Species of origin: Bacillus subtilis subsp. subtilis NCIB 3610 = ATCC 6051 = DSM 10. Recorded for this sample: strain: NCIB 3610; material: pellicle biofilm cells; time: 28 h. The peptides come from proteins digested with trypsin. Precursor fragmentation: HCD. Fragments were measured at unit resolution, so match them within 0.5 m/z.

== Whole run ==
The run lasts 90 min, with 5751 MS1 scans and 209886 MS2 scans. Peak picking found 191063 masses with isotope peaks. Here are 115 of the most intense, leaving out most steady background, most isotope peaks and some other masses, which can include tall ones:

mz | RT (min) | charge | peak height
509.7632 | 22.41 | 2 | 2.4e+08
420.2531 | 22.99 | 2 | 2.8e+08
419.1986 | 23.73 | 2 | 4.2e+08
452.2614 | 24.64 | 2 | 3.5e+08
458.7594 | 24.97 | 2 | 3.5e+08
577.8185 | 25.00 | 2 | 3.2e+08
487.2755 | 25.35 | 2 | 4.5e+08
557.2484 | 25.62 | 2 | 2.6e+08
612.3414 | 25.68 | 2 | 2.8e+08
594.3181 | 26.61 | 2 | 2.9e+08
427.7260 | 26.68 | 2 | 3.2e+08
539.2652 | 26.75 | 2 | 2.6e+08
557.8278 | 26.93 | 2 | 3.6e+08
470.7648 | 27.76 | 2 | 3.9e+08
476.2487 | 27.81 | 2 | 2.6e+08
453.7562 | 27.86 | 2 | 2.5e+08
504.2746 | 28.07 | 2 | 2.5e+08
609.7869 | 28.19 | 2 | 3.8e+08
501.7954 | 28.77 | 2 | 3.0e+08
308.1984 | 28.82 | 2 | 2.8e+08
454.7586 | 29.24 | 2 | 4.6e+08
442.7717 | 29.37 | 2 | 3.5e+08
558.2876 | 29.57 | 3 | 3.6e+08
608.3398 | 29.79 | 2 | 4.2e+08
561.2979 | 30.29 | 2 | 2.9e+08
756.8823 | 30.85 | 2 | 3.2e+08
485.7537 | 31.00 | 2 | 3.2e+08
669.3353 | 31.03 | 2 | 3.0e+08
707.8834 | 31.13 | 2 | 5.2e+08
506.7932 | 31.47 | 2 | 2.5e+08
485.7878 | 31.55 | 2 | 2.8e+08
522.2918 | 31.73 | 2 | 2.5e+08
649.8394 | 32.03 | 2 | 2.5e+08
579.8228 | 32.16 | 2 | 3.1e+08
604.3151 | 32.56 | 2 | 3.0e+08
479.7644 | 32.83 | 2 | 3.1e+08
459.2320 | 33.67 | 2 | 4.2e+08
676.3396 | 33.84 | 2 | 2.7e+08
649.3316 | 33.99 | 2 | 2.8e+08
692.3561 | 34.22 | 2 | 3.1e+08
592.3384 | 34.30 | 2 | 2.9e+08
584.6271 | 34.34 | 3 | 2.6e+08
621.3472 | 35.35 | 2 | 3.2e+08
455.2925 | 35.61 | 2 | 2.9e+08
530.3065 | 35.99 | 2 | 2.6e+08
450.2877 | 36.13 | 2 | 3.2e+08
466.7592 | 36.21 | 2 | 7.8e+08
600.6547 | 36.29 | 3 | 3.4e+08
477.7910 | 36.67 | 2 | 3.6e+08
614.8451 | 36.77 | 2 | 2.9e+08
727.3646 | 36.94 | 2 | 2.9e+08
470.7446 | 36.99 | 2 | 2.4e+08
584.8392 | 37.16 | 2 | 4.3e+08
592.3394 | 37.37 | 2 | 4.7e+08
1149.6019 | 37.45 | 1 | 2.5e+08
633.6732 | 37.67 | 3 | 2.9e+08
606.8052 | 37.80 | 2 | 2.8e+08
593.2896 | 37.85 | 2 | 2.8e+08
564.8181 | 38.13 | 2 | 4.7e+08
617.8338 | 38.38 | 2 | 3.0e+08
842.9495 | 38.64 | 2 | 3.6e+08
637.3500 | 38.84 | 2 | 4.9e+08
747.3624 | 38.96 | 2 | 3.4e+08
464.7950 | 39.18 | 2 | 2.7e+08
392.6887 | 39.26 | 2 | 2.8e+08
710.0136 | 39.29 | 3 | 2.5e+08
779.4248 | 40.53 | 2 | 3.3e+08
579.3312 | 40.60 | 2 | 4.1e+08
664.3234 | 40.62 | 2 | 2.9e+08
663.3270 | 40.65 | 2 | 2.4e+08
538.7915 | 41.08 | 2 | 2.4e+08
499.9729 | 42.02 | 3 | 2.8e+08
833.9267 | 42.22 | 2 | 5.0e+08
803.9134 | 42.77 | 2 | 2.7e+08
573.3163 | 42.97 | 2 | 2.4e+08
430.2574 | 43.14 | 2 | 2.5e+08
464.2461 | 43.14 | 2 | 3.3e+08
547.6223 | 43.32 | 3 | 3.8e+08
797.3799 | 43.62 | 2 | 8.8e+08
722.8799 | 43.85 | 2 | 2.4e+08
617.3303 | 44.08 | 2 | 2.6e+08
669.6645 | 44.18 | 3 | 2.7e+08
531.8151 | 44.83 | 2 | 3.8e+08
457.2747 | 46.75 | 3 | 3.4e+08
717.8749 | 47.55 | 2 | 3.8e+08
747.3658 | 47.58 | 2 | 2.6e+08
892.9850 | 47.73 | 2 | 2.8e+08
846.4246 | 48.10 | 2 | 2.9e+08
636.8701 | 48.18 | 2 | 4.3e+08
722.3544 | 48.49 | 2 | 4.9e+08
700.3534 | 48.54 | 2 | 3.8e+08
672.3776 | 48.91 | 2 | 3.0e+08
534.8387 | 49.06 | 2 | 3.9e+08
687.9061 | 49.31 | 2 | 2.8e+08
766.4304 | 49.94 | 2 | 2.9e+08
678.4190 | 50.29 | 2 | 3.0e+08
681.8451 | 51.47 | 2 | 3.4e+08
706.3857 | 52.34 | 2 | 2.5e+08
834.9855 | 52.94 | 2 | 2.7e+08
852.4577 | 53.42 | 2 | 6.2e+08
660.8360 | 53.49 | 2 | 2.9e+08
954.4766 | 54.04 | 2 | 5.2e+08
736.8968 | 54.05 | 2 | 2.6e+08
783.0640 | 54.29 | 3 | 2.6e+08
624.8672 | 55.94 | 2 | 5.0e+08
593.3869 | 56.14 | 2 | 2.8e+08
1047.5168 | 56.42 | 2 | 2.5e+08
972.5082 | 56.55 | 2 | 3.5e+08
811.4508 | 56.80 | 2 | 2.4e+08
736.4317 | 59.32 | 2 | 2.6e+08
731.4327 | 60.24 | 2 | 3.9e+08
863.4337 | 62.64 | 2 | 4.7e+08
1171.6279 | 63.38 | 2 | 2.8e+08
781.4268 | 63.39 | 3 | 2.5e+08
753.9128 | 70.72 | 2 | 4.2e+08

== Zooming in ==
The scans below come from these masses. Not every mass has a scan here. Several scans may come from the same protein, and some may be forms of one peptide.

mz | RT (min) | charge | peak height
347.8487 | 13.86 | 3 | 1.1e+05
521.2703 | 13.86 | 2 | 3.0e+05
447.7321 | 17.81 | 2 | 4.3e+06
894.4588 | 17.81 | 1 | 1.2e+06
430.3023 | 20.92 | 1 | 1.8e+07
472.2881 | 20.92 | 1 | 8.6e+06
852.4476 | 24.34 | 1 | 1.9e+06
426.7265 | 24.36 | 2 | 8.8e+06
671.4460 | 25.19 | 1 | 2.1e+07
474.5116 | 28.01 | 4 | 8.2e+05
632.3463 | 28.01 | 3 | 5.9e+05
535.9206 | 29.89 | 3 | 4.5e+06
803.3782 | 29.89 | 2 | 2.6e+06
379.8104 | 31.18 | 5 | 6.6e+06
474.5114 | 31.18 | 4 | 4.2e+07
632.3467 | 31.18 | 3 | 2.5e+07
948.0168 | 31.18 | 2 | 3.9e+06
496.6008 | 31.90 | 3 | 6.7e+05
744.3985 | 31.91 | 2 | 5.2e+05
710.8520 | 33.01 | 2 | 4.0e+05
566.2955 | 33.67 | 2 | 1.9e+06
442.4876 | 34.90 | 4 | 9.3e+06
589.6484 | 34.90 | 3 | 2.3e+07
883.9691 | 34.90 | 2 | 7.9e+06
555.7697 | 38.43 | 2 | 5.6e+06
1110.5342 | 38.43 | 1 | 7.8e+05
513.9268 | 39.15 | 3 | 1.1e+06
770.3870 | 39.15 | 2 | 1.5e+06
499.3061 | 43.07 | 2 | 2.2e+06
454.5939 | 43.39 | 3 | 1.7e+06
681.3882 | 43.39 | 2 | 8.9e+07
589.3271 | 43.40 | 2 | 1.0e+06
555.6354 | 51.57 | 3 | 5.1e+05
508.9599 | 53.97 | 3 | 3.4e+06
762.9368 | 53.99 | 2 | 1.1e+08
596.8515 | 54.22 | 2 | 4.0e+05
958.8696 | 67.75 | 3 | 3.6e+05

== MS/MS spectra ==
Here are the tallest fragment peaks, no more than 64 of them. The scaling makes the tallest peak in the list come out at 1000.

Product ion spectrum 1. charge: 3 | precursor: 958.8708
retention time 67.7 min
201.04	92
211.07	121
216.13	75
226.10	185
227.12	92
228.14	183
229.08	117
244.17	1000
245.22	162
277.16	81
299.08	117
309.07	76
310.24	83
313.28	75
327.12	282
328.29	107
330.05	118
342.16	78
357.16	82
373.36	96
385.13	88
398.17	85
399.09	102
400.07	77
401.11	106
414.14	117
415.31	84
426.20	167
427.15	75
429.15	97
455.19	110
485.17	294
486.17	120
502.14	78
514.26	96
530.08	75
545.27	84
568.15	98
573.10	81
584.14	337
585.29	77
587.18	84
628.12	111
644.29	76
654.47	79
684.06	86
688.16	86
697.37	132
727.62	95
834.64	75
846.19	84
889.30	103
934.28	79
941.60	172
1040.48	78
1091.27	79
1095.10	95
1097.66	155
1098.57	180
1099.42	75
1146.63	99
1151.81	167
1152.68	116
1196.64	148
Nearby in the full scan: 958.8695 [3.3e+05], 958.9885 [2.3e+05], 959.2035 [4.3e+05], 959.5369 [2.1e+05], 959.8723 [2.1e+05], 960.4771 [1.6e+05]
Peak annotations: 244.17 y2 | 357.16 y3 | 414.14 y4 | 485.17 y5 | 584.14 y6 | 697.37 y7 | 1040.48 y10 | 1097.66 y11 | 727.62 y14^2+ | 1151.81 y22^2+ | 228.14 b2 | 327.12 b3 | 426.20 b4 | 889.30 b16^2+ | 226.10 y2-18 | 211.07 b2-17 | 309.07 b3-18 | 299.08 a3 | 398.17 a4 | 545.27 a5 | 486.17 y5 13C | 585.29 y6 13C
Best candidate: KVVVFDFGSLDTLDKLGLDDIVAGLPK
Confidence in the match: very strong
From: Petrobactin-binding protein YclQ (yclQ, P94421)

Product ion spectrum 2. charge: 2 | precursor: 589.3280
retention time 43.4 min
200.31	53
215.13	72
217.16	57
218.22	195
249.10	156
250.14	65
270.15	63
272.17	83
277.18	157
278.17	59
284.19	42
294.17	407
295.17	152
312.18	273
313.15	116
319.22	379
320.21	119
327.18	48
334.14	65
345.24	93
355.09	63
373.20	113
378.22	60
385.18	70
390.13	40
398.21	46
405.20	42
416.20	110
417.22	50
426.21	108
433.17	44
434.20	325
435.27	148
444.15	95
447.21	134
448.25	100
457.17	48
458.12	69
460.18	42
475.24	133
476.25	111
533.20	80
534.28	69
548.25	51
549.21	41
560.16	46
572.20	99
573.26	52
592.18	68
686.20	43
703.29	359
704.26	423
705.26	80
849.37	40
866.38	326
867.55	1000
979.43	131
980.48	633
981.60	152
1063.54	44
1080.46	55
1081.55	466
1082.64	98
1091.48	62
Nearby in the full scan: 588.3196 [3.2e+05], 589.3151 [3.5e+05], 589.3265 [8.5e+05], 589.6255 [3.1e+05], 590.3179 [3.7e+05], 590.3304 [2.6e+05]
Peak annotations: 218.22 y2 | 319.22 y3 | 434.20 y4 | 533.20 y5 | 703.29 y7 | 866.38 y8 | 979.43 y9 | 1080.46 y10 | 312.18 b3 | 475.24 b4 | 416.20 y4-18 | 572.20 y6-18 | 849.37 y8-17 | 1063.54 y10-17 | 294.17 b3-18 | 457.17 b4-18 | 284.19 a3 | 447.21 a4
Best candidate: PTIYLGVDTAK
Confidence in the match: very strong
From: Petrobactin-binding protein YclQ (yclQ, P94421)

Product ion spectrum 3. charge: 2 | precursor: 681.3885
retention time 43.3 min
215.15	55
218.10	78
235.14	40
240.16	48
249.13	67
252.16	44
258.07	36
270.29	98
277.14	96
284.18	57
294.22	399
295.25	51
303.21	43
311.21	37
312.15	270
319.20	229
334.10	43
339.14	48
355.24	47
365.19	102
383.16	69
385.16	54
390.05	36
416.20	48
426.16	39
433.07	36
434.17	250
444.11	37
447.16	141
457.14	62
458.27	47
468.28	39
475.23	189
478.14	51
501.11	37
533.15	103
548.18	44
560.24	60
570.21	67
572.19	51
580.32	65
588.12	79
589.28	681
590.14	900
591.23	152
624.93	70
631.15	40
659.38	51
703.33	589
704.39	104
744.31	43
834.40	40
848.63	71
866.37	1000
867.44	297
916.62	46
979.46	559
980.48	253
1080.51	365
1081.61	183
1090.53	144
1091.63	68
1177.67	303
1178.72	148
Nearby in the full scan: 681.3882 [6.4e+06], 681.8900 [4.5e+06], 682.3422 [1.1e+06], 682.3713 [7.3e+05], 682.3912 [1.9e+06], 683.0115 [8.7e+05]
Relative to scan 2, the neutral mass is about 184.12 Da heavier. The two peak together, so the shorter may have broken off the longer in the ion source. Shared peaks include that scan's y2, y3, y4, y5, y7, y8, y9 and y10. Shifted by that mass: that scan's b4 to 659.38 (b6 here).
Peak annotations: 218.10 y2 | 319.20 y3 | 434.17 y4 | 533.15 y5 | 590.14 y6 | 703.33 y7 | 866.37 y8 | 979.46 y9 | 1080.51 y10 | 1177.67 y11 | 589.28 y11^2+ | 624.93 y12^2+ | 383.16 b4 | 659.38 b6 | 416.20 y4-18 | 572.19 y6-18 | 365.19 b4-18 | 478.14 b5-18 | 355.24 a4 | 468.28 a5 | 591.23 y6 13C | 704.39 y7 13C | 867.44 y8 13C | 980.48 y9 13C | 1081.61 y10 13C | 1178.72 y11 13C
Best candidate: IAPTIYLGVDTAK
Confidence in the match: very strong
From: Petrobactin-binding protein YclQ (yclQ, P94421)

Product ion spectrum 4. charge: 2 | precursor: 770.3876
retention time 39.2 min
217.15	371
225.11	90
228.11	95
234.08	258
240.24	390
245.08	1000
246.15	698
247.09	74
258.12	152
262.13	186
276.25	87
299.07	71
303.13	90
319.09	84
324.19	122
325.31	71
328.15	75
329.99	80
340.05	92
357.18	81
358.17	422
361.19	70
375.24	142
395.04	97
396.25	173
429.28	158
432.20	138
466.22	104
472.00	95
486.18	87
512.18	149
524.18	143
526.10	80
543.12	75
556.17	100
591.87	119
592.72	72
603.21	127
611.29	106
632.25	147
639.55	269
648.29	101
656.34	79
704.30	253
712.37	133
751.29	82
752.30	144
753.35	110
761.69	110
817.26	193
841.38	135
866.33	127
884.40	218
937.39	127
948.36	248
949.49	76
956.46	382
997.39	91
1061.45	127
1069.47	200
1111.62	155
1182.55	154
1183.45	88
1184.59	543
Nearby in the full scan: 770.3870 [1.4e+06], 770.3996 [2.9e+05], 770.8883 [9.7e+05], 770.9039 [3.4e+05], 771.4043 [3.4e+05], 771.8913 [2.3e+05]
Peak annotations: 361.19 y3 | 432.20 y4 | 632.25 y6 | 884.40 y8 | 997.39 y9 | 1111.62 y10 | 1182.55 y11 | 591.87 y11^2+ | 245.08 b2 | 358.17 b3 | 429.28 b4 | 543.12 b5 | 656.34 b6 | 340.05 b3-18 | 526.10 b5-17 | 217.15 a2 | 1183.45 y11 13C
Best candidate: DELANIDHSIADVK
Confidence in the match: very strong
From: Petrobactin-binding protein YclQ (yclQ, P94421)

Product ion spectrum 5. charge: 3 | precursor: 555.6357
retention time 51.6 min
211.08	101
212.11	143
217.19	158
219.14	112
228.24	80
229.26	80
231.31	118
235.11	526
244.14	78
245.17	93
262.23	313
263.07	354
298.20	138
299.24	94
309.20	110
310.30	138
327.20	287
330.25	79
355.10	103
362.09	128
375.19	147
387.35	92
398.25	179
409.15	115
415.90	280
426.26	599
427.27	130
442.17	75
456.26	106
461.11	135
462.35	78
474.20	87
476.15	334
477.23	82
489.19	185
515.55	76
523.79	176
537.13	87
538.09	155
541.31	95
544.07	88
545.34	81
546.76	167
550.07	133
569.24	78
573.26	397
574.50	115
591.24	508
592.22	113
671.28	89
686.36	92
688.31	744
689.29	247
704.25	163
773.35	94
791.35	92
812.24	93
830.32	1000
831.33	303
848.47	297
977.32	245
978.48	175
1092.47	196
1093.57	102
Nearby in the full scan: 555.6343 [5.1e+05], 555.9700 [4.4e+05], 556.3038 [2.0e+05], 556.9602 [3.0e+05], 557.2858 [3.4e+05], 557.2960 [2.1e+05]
Peak annotations: -
Best candidate: not identified

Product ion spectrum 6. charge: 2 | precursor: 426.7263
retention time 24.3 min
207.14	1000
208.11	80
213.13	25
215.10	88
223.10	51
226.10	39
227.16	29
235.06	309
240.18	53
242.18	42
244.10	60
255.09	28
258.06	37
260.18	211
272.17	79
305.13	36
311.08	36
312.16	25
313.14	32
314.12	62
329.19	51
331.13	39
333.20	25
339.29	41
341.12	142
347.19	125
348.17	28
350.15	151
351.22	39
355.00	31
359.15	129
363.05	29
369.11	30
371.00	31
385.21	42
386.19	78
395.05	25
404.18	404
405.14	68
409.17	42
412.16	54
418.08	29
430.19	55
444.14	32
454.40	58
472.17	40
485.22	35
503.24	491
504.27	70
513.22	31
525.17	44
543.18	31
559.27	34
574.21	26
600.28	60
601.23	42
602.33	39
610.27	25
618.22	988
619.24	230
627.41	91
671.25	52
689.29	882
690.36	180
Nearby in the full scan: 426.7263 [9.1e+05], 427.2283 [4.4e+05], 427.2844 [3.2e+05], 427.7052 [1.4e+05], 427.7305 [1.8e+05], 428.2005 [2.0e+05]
Peak annotations: 260.18 y2 | 347.19 y3 | 404.18 y4 | 503.24 y5 | 618.22 y6 | 689.29 y7 | 235.06 b2 | 350.15 b3 | 242.18 y2-18 | 329.19 y3-18 | 386.19 y4-18 | 485.22 y5-18 | 600.28 y6-18 | 207.14 a2 | 351.22 b3 13C | 405.14 y4 13C | 504.27 y5 13C | 619.24 y6 13C | 690.36 y7 13C
Best candidate: YADVGSLK
Confidence in the match: very strong
From: Petrobactin-binding protein YclQ (yclQ, P94421)

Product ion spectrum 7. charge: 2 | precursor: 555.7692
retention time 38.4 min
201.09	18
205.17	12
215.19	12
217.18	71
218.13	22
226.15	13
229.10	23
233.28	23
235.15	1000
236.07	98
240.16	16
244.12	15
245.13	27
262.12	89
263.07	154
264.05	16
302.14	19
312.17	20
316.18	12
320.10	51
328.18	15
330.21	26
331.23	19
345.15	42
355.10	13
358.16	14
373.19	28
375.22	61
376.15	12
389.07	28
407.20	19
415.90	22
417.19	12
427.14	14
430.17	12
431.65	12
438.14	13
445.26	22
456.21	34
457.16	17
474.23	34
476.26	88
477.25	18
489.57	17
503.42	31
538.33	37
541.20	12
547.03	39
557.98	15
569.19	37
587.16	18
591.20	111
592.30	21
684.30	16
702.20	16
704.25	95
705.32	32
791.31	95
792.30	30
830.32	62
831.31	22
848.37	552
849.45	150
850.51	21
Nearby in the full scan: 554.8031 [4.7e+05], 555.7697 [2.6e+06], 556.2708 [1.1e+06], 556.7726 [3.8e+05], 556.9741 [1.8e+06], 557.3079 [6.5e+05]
Peak annotations: 262.12 y2 | 375.22 y3 | 476.26 y4 | 591.20 y5 | 704.25 y6 | 791.31 y7 | 848.37 y8 | 263.07 b2 | 320.10 b3 | 830.32 y8-18 | 389.07 b4-18 | 235.15 a2 | 376.15 y3 13C | 477.25 y4 13C | 592.30 y5 13C | 705.32 y6 13C | 792.30 y7 13C
Best candidate: DFGSLDTLDK
Confidence in the match: very strong
From: Petrobactin-binding protein YclQ (yclQ, P94421)

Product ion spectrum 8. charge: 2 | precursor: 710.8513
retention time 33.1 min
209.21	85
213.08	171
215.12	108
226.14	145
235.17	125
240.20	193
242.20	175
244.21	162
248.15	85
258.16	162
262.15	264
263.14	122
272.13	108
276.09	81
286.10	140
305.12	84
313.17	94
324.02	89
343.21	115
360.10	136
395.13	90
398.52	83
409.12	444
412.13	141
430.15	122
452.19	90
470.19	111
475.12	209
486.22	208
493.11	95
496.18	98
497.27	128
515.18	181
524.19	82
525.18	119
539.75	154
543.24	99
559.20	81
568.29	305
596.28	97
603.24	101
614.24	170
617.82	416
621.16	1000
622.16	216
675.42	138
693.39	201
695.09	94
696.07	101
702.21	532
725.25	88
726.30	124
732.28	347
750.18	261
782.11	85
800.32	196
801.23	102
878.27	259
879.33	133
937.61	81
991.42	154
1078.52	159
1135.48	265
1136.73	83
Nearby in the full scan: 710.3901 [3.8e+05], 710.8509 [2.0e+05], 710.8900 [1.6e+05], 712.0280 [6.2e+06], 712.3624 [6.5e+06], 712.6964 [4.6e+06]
Peak annotations: 262.15 y2 | 409.12 y3 | 524.19 y4 | 621.16 y5 | 750.18 y6 | 878.27 y7 | 991.42 y8 | 496.18 y8^2+ | 1078.52 y9 | 539.75 y9^2+ | 1135.48 y10 | 568.29 y10^2+ | 617.82 y11^2+ | 675.42 y12^2+ | 286.10 b3 | 343.21 b4 | 430.15 b5 | 543.24 b6 | 800.32 b8 | 603.24 y5-18 | 412.13 b5-18 | 525.18 b6-18 | 258.16 a3 | 622.16 y5 13C | 801.23 b8 13C
Best candidate: ADVGSLKEPDFDK
Confidence in the match: very strong
From: Petrobactin-binding protein YclQ (yclQ, P94421)

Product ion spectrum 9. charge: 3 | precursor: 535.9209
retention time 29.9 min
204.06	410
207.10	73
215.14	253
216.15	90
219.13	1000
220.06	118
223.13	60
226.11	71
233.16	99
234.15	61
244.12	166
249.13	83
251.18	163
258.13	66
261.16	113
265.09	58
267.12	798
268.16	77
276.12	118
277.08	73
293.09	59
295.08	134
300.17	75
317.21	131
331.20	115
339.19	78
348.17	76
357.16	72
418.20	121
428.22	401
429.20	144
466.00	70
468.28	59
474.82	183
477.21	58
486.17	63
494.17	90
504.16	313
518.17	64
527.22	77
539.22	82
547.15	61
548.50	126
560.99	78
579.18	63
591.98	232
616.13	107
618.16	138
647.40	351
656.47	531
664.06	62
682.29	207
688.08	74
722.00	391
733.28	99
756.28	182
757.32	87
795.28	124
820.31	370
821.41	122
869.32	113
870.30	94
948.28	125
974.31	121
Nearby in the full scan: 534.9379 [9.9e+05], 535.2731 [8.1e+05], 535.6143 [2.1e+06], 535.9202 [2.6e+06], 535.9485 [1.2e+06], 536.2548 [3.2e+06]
Peak annotations: 204.06 y2 | 317.21 y3 | 418.20 y4 | 547.15 y5 | 618.16 y6 | 733.28 y7 | 820.31 y8 | 948.28 y9 | 474.82 y9^2+ | 548.50 y10^2+ | 591.98 y11^2+ | 656.47 y12^2+ | 722.00 y13^2+ | 295.08 b2 | 300.17 y3-17 | 647.40 y12-18^2+ | 428.22 b7-18^2+ | 267.12 a2 | 821.41 y8 13C
Best candidate: YMESFKSDAETIGK
Confidence in the match: very strong
From: Petrobactin-binding protein YclQ (yclQ, P94421)

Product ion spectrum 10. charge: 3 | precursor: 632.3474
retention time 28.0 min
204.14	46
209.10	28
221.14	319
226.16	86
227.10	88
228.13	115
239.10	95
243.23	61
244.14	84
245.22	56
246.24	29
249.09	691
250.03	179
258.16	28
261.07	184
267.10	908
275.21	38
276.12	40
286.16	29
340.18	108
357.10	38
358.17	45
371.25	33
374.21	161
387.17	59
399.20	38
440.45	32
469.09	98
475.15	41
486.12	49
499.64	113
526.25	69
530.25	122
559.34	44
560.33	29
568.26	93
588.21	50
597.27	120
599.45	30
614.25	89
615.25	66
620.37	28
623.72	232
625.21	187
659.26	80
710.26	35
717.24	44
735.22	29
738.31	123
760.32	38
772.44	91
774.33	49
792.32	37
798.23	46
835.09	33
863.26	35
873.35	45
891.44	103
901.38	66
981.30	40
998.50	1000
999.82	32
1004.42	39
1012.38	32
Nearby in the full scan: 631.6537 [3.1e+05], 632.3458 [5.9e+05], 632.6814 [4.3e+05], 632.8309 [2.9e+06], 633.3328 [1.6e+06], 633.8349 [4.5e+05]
Peak annotations: 275.21 y2 | 374.21 y3 | 760.32 y7 | 1012.38 y9 | 620.37 y11^2+ | 228.13 b2 | 998.50 b9 | 499.64 b9^2+ | 258.16 y2-17 | 659.26 b12-18^2+ | 568.26 b10^2+ or b5-17
Best candidate: VKDELANIDHSIADVKK
Confidence in the match: very strong
From: Petrobactin-binding protein YclQ (yclQ, P94421)

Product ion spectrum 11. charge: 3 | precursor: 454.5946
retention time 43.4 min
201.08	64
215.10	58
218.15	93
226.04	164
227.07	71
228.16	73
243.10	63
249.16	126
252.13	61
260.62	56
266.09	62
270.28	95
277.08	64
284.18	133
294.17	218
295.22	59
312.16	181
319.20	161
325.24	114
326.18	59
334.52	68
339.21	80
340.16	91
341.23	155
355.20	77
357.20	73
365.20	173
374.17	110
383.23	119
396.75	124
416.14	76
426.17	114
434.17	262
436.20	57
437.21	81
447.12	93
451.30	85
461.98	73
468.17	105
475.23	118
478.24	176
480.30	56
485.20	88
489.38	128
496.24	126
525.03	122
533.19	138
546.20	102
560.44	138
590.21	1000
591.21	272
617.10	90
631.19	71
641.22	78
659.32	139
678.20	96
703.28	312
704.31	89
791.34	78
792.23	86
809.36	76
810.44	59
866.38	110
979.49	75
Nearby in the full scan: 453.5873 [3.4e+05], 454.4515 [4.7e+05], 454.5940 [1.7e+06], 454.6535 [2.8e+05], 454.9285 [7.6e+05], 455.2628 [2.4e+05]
The same neutral mass as scan 3, in a different charge state and at about the same time. The peaks in common include that scan's y2, y3, y4, y5, y6, y7, y8 and y9.
Peak annotations: 218.15 y2 | 319.20 y3 | 434.17 y4 | 533.19 y5 | 590.21 y6 | 703.28 y7 | 866.38 y8 | 979.49 y9 | 383.23 b4 | 496.24 b5 | 659.32 b6 | 201.08 y2-17 | 416.14 y4-18 | 365.20 b4-18 | 478.24 b5-18 | 355.20 a4 | 591.21 y6 13C | 704.31 y7 13C
Best candidate: IAPTIYLGVDTAK
Confidence in the match: very strong
From: Petrobactin-binding protein YclQ (yclQ, P94421)

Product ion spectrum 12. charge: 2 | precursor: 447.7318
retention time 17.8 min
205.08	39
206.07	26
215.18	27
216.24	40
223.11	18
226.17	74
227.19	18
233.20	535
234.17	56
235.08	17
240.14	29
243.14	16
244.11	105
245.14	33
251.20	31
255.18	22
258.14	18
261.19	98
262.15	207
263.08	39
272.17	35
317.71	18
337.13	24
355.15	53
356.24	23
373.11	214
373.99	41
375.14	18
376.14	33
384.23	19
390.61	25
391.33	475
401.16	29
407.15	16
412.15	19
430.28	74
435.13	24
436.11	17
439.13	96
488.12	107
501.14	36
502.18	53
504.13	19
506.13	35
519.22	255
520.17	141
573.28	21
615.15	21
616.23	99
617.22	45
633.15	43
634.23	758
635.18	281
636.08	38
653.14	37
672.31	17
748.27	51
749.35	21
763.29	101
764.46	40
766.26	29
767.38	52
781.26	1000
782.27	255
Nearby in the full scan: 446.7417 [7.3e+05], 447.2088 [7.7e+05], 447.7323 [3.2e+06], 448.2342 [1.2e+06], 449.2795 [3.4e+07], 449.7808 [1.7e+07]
Peak annotations: 262.15 y2 | 519.22 y4 | 634.23 y5 | 781.26 y6 | 261.19 b2 | 376.14 b3 | 633.15 b5 | 748.27 b6 | 373.11 y3-18 | 501.14 y4-18 | 502.18 y4-17 | 763.29 y6-18 | 233.20 a2 | 244.11 y2-18 or b2-17 | 391.33 y6^2+ or y3 | 616.23 b5-17 or y5-18 | 373.99 y3-18 13C | 635.18 y5 13C | 749.35 b6 13C | 764.46 y6-18 13C | 782.27 y6 13C
Best candidate: IFDKEDK
Confidence in the match: very strong
From: Petrobactin-binding protein YclQ (yclQ, P94421)

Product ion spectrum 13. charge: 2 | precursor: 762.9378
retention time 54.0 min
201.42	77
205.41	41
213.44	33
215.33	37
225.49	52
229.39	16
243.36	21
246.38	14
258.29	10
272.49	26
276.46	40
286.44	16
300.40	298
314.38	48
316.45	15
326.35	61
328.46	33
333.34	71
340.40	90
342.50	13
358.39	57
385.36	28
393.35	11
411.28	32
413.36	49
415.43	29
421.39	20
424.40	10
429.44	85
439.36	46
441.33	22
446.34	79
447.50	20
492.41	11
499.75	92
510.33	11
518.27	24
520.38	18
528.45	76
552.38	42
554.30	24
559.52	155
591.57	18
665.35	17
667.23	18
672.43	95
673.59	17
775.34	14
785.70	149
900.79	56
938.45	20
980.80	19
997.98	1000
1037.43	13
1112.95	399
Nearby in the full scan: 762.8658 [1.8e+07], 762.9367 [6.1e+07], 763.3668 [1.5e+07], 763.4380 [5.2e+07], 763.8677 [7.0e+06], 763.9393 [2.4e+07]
Peak annotations: 333.34 y3 | 446.34 y4 | 559.52 y5 | 672.43 y6 | 785.70 y7 | 900.79 y8 | 997.98 y9 | 499.75 y9^2+ | 1112.95 y10 | 300.40 b3 | 413.36 b4 | 528.45 b5 | 429.44 y4-17 | 272.49 a3 | 385.36 a4 | 447.50 y4 13C | 673.59 y6 13C
Best candidate: VAELDPDLIIISAR
Confidence in the match: very strong
From: Petrobactin-binding protein YclQ (yclQ, P94421)

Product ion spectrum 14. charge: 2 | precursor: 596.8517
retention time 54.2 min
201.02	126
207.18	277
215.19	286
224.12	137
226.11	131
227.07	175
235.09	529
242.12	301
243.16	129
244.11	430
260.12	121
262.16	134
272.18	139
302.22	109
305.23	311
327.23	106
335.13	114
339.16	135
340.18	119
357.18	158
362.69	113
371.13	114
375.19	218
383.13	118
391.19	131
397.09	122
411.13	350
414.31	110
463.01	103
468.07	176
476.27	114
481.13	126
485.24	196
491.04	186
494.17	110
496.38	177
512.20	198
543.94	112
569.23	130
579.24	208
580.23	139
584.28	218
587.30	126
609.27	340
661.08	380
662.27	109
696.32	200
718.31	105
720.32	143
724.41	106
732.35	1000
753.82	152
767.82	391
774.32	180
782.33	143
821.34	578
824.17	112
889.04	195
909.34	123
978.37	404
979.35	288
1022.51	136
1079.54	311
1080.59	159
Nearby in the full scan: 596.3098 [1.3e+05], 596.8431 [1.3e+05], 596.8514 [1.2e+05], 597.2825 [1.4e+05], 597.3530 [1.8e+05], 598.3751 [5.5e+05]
Peak annotations: 244.11 y2 | 357.18 y3 | 414.31 y4 | 485.24 y5 | 584.28 y6 | 909.34 y9 | 1022.51 y10 | 1079.54 y11 | 609.27 b6 | 226.11 y2-18 | 227.07 y2-17 | 339.16 y3-18 | 1080.59 y11 13C
Best candidate: LGLD[Dehydrated]DIVAGLPK
Confidence in the match: weak
Not ruled out: LGLDD[Dehydrated]IVAGLPK (weak)
From: Petrobactin-binding protein YclQ (yclQ, P94421)

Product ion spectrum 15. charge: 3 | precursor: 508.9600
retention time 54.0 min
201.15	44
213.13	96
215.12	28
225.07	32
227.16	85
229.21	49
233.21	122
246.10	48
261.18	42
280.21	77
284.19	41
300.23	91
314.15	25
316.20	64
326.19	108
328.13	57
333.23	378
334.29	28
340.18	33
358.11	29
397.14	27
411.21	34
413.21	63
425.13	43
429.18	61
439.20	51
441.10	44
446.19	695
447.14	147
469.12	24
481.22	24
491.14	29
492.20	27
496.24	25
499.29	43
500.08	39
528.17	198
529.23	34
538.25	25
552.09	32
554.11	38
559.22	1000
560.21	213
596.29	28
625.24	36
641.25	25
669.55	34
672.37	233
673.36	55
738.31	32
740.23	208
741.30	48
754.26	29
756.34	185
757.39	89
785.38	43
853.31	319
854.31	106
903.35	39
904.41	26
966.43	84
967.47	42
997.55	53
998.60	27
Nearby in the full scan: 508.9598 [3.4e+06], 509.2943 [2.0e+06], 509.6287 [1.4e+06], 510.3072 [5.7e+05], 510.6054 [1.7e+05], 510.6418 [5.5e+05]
The same neutral mass as scan 13, in a different charge state and at about the same time. The peaks in common include that scan's b5, y3, y4, y5, y6, y7, y9 and y9^2+.
Peak annotations: 246.10 y2 | 333.23 y3 | 446.19 y4 | 559.22 y5 | 672.37 y6 | 785.38 y7 | 997.55 y9 | 499.29 y9^2+ | 300.23 b3 | 413.21 b4 | 528.17 b5 | 625.24 b6 | 740.23 b7 | 853.31 b8 | 966.43 b9 | 429.18 y4-17 | 447.14 y4 13C | 529.23 b5 13C | 560.21 y5 13C | 673.36 y6 13C | 741.30 b7 13C | 854.31 b8 13C | 967.47 b9 13C | 998.60 y9 13C
Best candidate: VAELDPDLIIISAR
Confidence in the match: very strong
From: Petrobactin-binding protein YclQ (yclQ, P94421)

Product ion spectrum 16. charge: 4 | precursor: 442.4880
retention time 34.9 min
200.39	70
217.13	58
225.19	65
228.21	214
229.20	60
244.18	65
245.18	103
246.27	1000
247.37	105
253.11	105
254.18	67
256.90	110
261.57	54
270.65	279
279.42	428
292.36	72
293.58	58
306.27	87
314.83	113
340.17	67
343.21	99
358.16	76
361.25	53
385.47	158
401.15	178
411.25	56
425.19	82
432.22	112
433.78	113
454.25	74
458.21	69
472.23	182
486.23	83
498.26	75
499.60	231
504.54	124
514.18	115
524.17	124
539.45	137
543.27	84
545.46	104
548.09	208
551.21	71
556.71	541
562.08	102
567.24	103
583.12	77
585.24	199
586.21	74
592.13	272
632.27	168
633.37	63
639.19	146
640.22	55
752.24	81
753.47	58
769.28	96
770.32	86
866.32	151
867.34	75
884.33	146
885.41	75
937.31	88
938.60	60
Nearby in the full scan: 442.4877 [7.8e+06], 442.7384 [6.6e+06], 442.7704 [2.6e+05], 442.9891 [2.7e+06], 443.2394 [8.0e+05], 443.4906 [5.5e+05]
Compared with scan 10, the neutral mass is about 128.10 Da lighter. Moved by the same mass: that scan's y3 to 246.27 (y2 here), y7 to 632.27 (y6 here), y9 to 884.33 (y8 here).
Peak annotations: 246.27 y2 | 361.25 y3 | 432.22 y4 | 545.46 y5 | 632.27 y6 | 769.28 y7 | 884.33 y8 | 592.13 y11^2+ | 514.18 y14^3+ | 343.21 b3 | 472.23 b4 | 585.24 b5 | 454.25 b4-18 | 567.24 b5-18 | 228.21 b2 or y2-18 | 385.47 y7^2+ or b7^2+ | 499.60 y9^2+ or b9^2+ | 556.71 y10^2+ or y15^3+ | 586.21 b5 13C | 633.37 y6 13C | 885.41 y8 13C
Best candidate: VKDELANIDHSIADVK
Confidence in the match: very strong
From: Petrobactin-binding protein YclQ (yclQ, P94421)

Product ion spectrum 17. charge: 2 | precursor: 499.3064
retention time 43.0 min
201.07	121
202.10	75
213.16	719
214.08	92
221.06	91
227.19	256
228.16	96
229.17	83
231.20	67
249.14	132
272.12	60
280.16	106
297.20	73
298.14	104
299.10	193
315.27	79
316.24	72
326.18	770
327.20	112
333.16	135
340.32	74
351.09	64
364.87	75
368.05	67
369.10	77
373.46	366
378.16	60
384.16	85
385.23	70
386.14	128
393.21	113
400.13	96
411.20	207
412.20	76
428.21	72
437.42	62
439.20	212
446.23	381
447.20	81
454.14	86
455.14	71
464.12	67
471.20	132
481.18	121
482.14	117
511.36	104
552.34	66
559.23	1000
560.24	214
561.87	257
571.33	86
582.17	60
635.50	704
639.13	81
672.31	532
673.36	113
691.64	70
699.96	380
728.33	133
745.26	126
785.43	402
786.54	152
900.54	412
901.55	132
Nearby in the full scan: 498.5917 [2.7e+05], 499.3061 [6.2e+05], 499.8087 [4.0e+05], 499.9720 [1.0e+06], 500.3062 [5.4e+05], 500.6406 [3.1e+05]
Relative to scan 15, the neutral mass is about 527.26 Da lighter. Recurring here: that scan's y3, y4, y5, y6 and y7. Moved by the same mass: scan 15's b7 to 213.16 (b2 here), b8 to 326.18 (b3 here), b9 to 439.20 (b4 here).
Peak annotations: 333.16 y3 | 446.23 y4 | 559.23 y5 | 280.16 y5^2+ | 672.31 y6 | 785.43 y7 | 393.21 y7^2+ | 900.54 y8 | 213.16 b2 | 326.18 b3 | 439.20 b4 | 552.34 b5 | 315.27 y3-18 | 428.21 y4-18 | 298.14 a3 | 411.20 a4 | 447.20 y4 13C | 560.24 y5 13C | 673.36 y6 13C | 786.54 y7 13C | 901.55 y8 13C
Best candidate: PDLIIISAR
Confidence in the match: very strong
From: Petrobactin-binding protein YclQ (yclQ, P94421)

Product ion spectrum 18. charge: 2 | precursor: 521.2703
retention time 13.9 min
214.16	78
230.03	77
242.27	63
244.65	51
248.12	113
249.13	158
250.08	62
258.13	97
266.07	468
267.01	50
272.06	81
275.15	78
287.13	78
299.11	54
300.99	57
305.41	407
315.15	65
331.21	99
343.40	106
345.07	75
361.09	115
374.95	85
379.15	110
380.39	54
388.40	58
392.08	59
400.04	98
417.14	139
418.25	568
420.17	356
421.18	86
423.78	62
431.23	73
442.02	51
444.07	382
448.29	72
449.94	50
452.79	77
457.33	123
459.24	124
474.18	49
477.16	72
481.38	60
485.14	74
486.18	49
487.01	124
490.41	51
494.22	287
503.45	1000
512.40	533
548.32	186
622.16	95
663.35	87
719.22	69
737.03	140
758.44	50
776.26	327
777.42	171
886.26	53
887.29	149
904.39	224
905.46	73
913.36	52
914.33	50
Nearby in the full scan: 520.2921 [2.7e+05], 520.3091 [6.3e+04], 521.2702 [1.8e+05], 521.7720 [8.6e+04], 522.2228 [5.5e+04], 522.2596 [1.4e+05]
Peak annotations: 248.12 y2 | 420.17 y4 | 548.32 y5 | 663.35 y6 | 776.26 y7 | 904.39 y8 | 452.79 y8^2+ | 266.07 b2 | 379.15 b3 | 494.22 b4 | 622.16 b5 | 230.03 y2-18 | 287.13 y3-18 | 758.44 y7-18 | 249.13 b2-17 | 361.09 b3-18 | 477.16 b4-17 | 719.22 b6-18 | 512.40 precursor-18^2+ | 421.18 y4 13C | 777.42 y7 13C | 905.46 y8 13C
Best candidate: HQLDKN[Deamidated]GTK
Confidence in the match: very strong
From: Petrobactin-binding protein YclQ (yclQ, P94421)

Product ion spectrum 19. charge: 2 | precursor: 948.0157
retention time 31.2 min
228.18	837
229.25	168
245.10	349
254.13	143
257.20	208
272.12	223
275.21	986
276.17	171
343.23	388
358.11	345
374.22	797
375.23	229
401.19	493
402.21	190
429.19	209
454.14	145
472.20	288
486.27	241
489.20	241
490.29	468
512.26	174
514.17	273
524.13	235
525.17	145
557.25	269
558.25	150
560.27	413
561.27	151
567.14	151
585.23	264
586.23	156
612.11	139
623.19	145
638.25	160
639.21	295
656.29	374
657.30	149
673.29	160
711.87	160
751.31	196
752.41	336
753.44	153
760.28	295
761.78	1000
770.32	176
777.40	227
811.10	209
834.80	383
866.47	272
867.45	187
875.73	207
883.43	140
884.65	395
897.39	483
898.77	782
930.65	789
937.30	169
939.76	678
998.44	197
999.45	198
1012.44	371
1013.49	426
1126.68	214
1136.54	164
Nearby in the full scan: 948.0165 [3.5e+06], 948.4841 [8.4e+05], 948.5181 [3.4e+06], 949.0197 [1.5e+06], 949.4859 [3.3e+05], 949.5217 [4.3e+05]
Same neutral mass as scan 10, in a different charge state, but 3 min later. The peaks in common include that scan's b2, b9, y2, y3, y7 and y9.
Peak annotations: 275.21 y2 | 374.22 y3 | 489.20 y4 | 560.27 y5 | 673.29 y6 | 760.28 y7 | 897.39 y8 | 1012.44 y9 | 834.80 y15^2+ | 898.77 y16^2+ | 228.18 b2 | 343.23 b3 | 472.20 b4 | 585.23 b5 | 656.29 b6 | 770.32 b7 | 883.43 b8 | 998.44 b9 | 257.20 y2-18 | 454.14 b4-18 | 567.14 b5-18 | 638.25 b6-18 | 639.21 b6-17 | 752.41 b7-18 | 557.25 a5 | 939.76 precursor-17^2+ | 375.23 y3 13C | 561.27 y5 13C | 657.30 b6 13C
Best candidate: VKDELANIDHSIADVKK
Confidence in the match: very strong
From: Petrobactin-binding protein YclQ (yclQ, P94421)

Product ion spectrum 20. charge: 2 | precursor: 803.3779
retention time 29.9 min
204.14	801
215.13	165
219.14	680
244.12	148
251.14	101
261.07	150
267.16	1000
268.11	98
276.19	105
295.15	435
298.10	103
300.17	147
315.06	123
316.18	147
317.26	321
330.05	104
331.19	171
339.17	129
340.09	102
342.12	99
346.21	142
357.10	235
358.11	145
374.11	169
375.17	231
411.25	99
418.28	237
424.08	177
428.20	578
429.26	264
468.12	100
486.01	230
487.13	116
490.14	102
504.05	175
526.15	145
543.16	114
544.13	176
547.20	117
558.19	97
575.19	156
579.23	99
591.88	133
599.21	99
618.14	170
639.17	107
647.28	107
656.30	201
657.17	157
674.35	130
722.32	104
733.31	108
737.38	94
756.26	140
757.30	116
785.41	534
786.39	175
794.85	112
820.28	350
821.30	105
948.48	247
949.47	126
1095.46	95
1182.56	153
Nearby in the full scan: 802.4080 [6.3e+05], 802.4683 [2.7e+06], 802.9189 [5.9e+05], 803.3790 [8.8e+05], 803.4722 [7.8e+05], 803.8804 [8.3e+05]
Same neutral mass as scan 9, at another charge and at about the same time. Recurring here: scan 9's y3, y4, y5, y7, y8, y9, y11^2+ and y12^2+.
Peak annotations: 204.14 y2 | 317.26 y3 | 418.28 y4 | 547.20 y5 | 733.31 y7 | 820.28 y8 | 948.48 y9 | 1095.46 y10 | 1182.56 y11 | 591.88 y11^2+ | 656.30 y12^2+ | 295.15 b2 | 424.08 b3 | 786.39 b6 | 300.17 y3-17 | 267.16 a2 | 821.30 y8 13C | 949.47 y9 13C
Best candidate: YMESFKSDAETIGK
Confidence in the match: very strong
From: Petrobactin-binding protein YclQ (yclQ, P94421)

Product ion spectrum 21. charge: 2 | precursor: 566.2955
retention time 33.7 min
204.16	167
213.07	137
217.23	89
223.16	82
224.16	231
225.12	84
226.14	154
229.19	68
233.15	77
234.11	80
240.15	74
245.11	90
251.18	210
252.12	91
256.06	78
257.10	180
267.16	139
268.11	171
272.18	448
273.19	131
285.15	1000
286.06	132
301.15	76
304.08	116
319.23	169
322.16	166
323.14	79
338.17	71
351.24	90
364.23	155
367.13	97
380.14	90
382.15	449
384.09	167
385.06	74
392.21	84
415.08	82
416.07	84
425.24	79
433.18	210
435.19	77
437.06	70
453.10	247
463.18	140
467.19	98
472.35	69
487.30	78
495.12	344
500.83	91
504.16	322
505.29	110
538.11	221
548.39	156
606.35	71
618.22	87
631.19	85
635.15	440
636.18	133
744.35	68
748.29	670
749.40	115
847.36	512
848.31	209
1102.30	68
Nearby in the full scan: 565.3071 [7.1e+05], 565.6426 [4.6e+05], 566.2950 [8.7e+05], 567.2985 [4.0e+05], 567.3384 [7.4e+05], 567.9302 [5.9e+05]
Peak annotations: 204.16 y2 | 319.23 y3 | 433.18 y4 | 504.16 y5 | 635.15 y6 | 748.29 y7 | 847.36 y8 | 285.15 b3 | 384.09 b4 | 301.15 y3-18 | 416.07 y4-17 | 487.30 y5-17 | 618.22 y6-17 | 267.16 b3-18 | 268.11 b3-17 | 367.13 b4-17 | 257.10 a3 | 415.08 y4-18 or y8-18^2+ | 505.29 y5 13C | 636.18 y6 13C | 749.40 y7 13C | 848.31 y8 13C
Best candidate: NGLVIMANDGK
Confidence in the match: very strong
From: Petrobactin-binding protein YclQ (yclQ, P94421)

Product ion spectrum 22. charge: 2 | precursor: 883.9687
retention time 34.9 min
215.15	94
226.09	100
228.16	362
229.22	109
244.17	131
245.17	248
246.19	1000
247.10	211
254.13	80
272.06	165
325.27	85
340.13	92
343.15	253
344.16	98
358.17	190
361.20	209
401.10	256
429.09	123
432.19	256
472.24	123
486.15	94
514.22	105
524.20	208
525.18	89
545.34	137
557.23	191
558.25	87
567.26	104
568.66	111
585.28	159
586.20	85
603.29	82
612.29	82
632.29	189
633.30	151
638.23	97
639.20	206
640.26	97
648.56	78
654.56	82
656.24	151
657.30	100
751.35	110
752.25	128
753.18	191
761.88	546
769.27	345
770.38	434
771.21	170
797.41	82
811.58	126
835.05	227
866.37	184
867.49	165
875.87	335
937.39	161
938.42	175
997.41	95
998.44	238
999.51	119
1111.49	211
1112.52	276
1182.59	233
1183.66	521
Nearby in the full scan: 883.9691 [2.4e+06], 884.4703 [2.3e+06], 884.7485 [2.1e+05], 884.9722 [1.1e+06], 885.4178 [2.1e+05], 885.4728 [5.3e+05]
Same neutral mass as scan 16, at another charge and at about the same time. The peaks in common include scan 16's b4, b5, y2, y3, y4, y5, y6 and y7.
Peak annotations: 246.19 y2 | 361.20 y3 | 432.19 y4 | 545.34 y5 | 632.29 y6 | 769.27 y7 | 997.41 y9 | 1111.49 y10 | 1182.59 y11 | 648.56 y12^2+ | 228.16 b2 | 343.15 b3 | 472.24 b4 | 585.28 b5 | 656.24 b6 | 770.38 b7 | 998.44 b9 | 751.35 y7-18 | 567.26 b5-18 | 638.23 b6-18 | 639.20 b6-17 | 557.23 a5 | 866.37 b8-17 or y8-18 | 875.87 precursor-17^2+ | 640.26 b6-17 13C | 771.21 b7 13C | 999.51 b9 13C
Best candidate: VKDELANIDHSIADVK
Confidence in the match: very strong
From: Petrobactin-binding protein YclQ (yclQ, P94421)

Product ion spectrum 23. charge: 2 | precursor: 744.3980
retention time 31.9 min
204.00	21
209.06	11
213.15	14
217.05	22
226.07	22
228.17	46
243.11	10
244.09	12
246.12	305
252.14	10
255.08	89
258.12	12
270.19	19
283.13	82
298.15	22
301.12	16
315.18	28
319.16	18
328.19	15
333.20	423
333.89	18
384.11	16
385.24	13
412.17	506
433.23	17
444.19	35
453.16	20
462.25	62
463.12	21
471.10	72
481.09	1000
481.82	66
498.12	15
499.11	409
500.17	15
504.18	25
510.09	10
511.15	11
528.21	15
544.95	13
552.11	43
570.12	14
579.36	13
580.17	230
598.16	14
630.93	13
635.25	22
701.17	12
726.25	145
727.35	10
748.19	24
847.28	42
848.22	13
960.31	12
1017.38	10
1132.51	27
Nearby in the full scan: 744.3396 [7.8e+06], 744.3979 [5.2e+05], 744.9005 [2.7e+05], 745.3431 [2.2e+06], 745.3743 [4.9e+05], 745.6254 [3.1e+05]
Against scan 21, this peptide measures about 356.21 Da heavier. Recurring here: scan 21's y2, y5, y6, y7 and y8.
Peak annotations: 204.00 y2 | 504.18 y5 | 635.25 y6 | 748.19 y7 | 847.28 y8 | 481.09 y9^2+ | 1132.51 y11 | 228.17 b2 | 471.10 b4 | 453.16 b4-18 | 848.22 y8 13C
Best candidate: LNKN[Deamidated]GLVIMANDGK
Confidence in the match: very strong
From: Petrobactin-binding protein YclQ (yclQ, P94421)

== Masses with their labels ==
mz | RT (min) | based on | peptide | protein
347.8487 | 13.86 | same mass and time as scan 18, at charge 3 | HQLDKN[Deamidated]GTK | yclQ
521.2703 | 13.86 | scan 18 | HQLDKN[Deamidated]GTK | yclQ
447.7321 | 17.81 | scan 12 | IFDKEDK | yclQ
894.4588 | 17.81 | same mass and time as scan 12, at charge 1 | IFDKEDK | yclQ
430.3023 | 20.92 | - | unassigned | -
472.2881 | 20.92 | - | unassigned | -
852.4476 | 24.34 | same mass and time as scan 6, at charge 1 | YADVGSLK | yclQ
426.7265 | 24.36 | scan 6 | YADVGSLK | yclQ
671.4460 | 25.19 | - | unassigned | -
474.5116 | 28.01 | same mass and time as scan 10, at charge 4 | VKDELANIDHSIADVKK | yclQ
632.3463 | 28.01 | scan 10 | VKDELANIDHSIADVKK | yclQ
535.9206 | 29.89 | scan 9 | YMESFKSDAETIGK | yclQ
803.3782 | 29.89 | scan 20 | YMESFKSDAETIGK | yclQ
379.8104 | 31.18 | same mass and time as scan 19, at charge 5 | VKDELANIDHSIADVKK | yclQ
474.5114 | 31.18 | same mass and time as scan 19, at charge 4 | VKDELANIDHSIADVKK | yclQ
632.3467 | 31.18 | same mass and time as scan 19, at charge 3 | VKDELANIDHSIADVKK | yclQ
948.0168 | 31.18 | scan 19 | VKDELANIDHSIADVKK | yclQ
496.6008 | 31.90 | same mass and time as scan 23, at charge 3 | LNKN[Deamidated]GLVIMANDGK | yclQ
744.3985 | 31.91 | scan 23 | LNKN[Deamidated]GLVIMANDGK | yclQ
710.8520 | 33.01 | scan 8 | ADVGSLKEPDFDK | yclQ
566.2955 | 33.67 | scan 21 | NGLVIMANDGK | yclQ
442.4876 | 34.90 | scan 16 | VKDELANIDHSIADVK | yclQ
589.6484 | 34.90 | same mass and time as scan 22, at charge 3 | VKDELANIDHSIADVK | yclQ
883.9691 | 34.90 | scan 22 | VKDELANIDHSIADVK | yclQ
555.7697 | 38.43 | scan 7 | DFGSLDTLDK | yclQ
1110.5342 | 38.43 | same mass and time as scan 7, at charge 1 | DFGSLDTLDK | yclQ
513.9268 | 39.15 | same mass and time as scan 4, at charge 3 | DELANIDHSIADVK | yclQ
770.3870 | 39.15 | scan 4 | DELANIDHSIADVK | yclQ
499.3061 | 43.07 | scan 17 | PDLIIISAR | yclQ
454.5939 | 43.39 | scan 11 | IAPTIYLGVDTAK | yclQ
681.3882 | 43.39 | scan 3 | IAPTIYLGVDTAK | yclQ
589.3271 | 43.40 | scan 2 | PTIYLGVDTAK | yclQ
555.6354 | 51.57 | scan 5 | unassigned | -
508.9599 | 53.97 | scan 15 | VAELDPDLIIISAR | yclQ
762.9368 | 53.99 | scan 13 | VAELDPDLIIISAR | yclQ
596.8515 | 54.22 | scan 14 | LGLD[Dehydrated]DIVAGLPK (site uncertain) | yclQ
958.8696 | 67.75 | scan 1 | KVVVFDFGSLDTLDKLGLDDIVAGLPK | yclQ

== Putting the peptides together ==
- Scans 1, 2, 3, 4, 6, 7, 8, 9, 10, 11, 12, 13, 14, 15, 16, 17, 18, 19, 20, 21, 22 and 23: 17 peptides of Petrobactin-binding protein YclQ (yclQ, P94421). These scans cover residues 41-49, 56-82, 97-124, 135-185 and 190-203 of its 317 residues.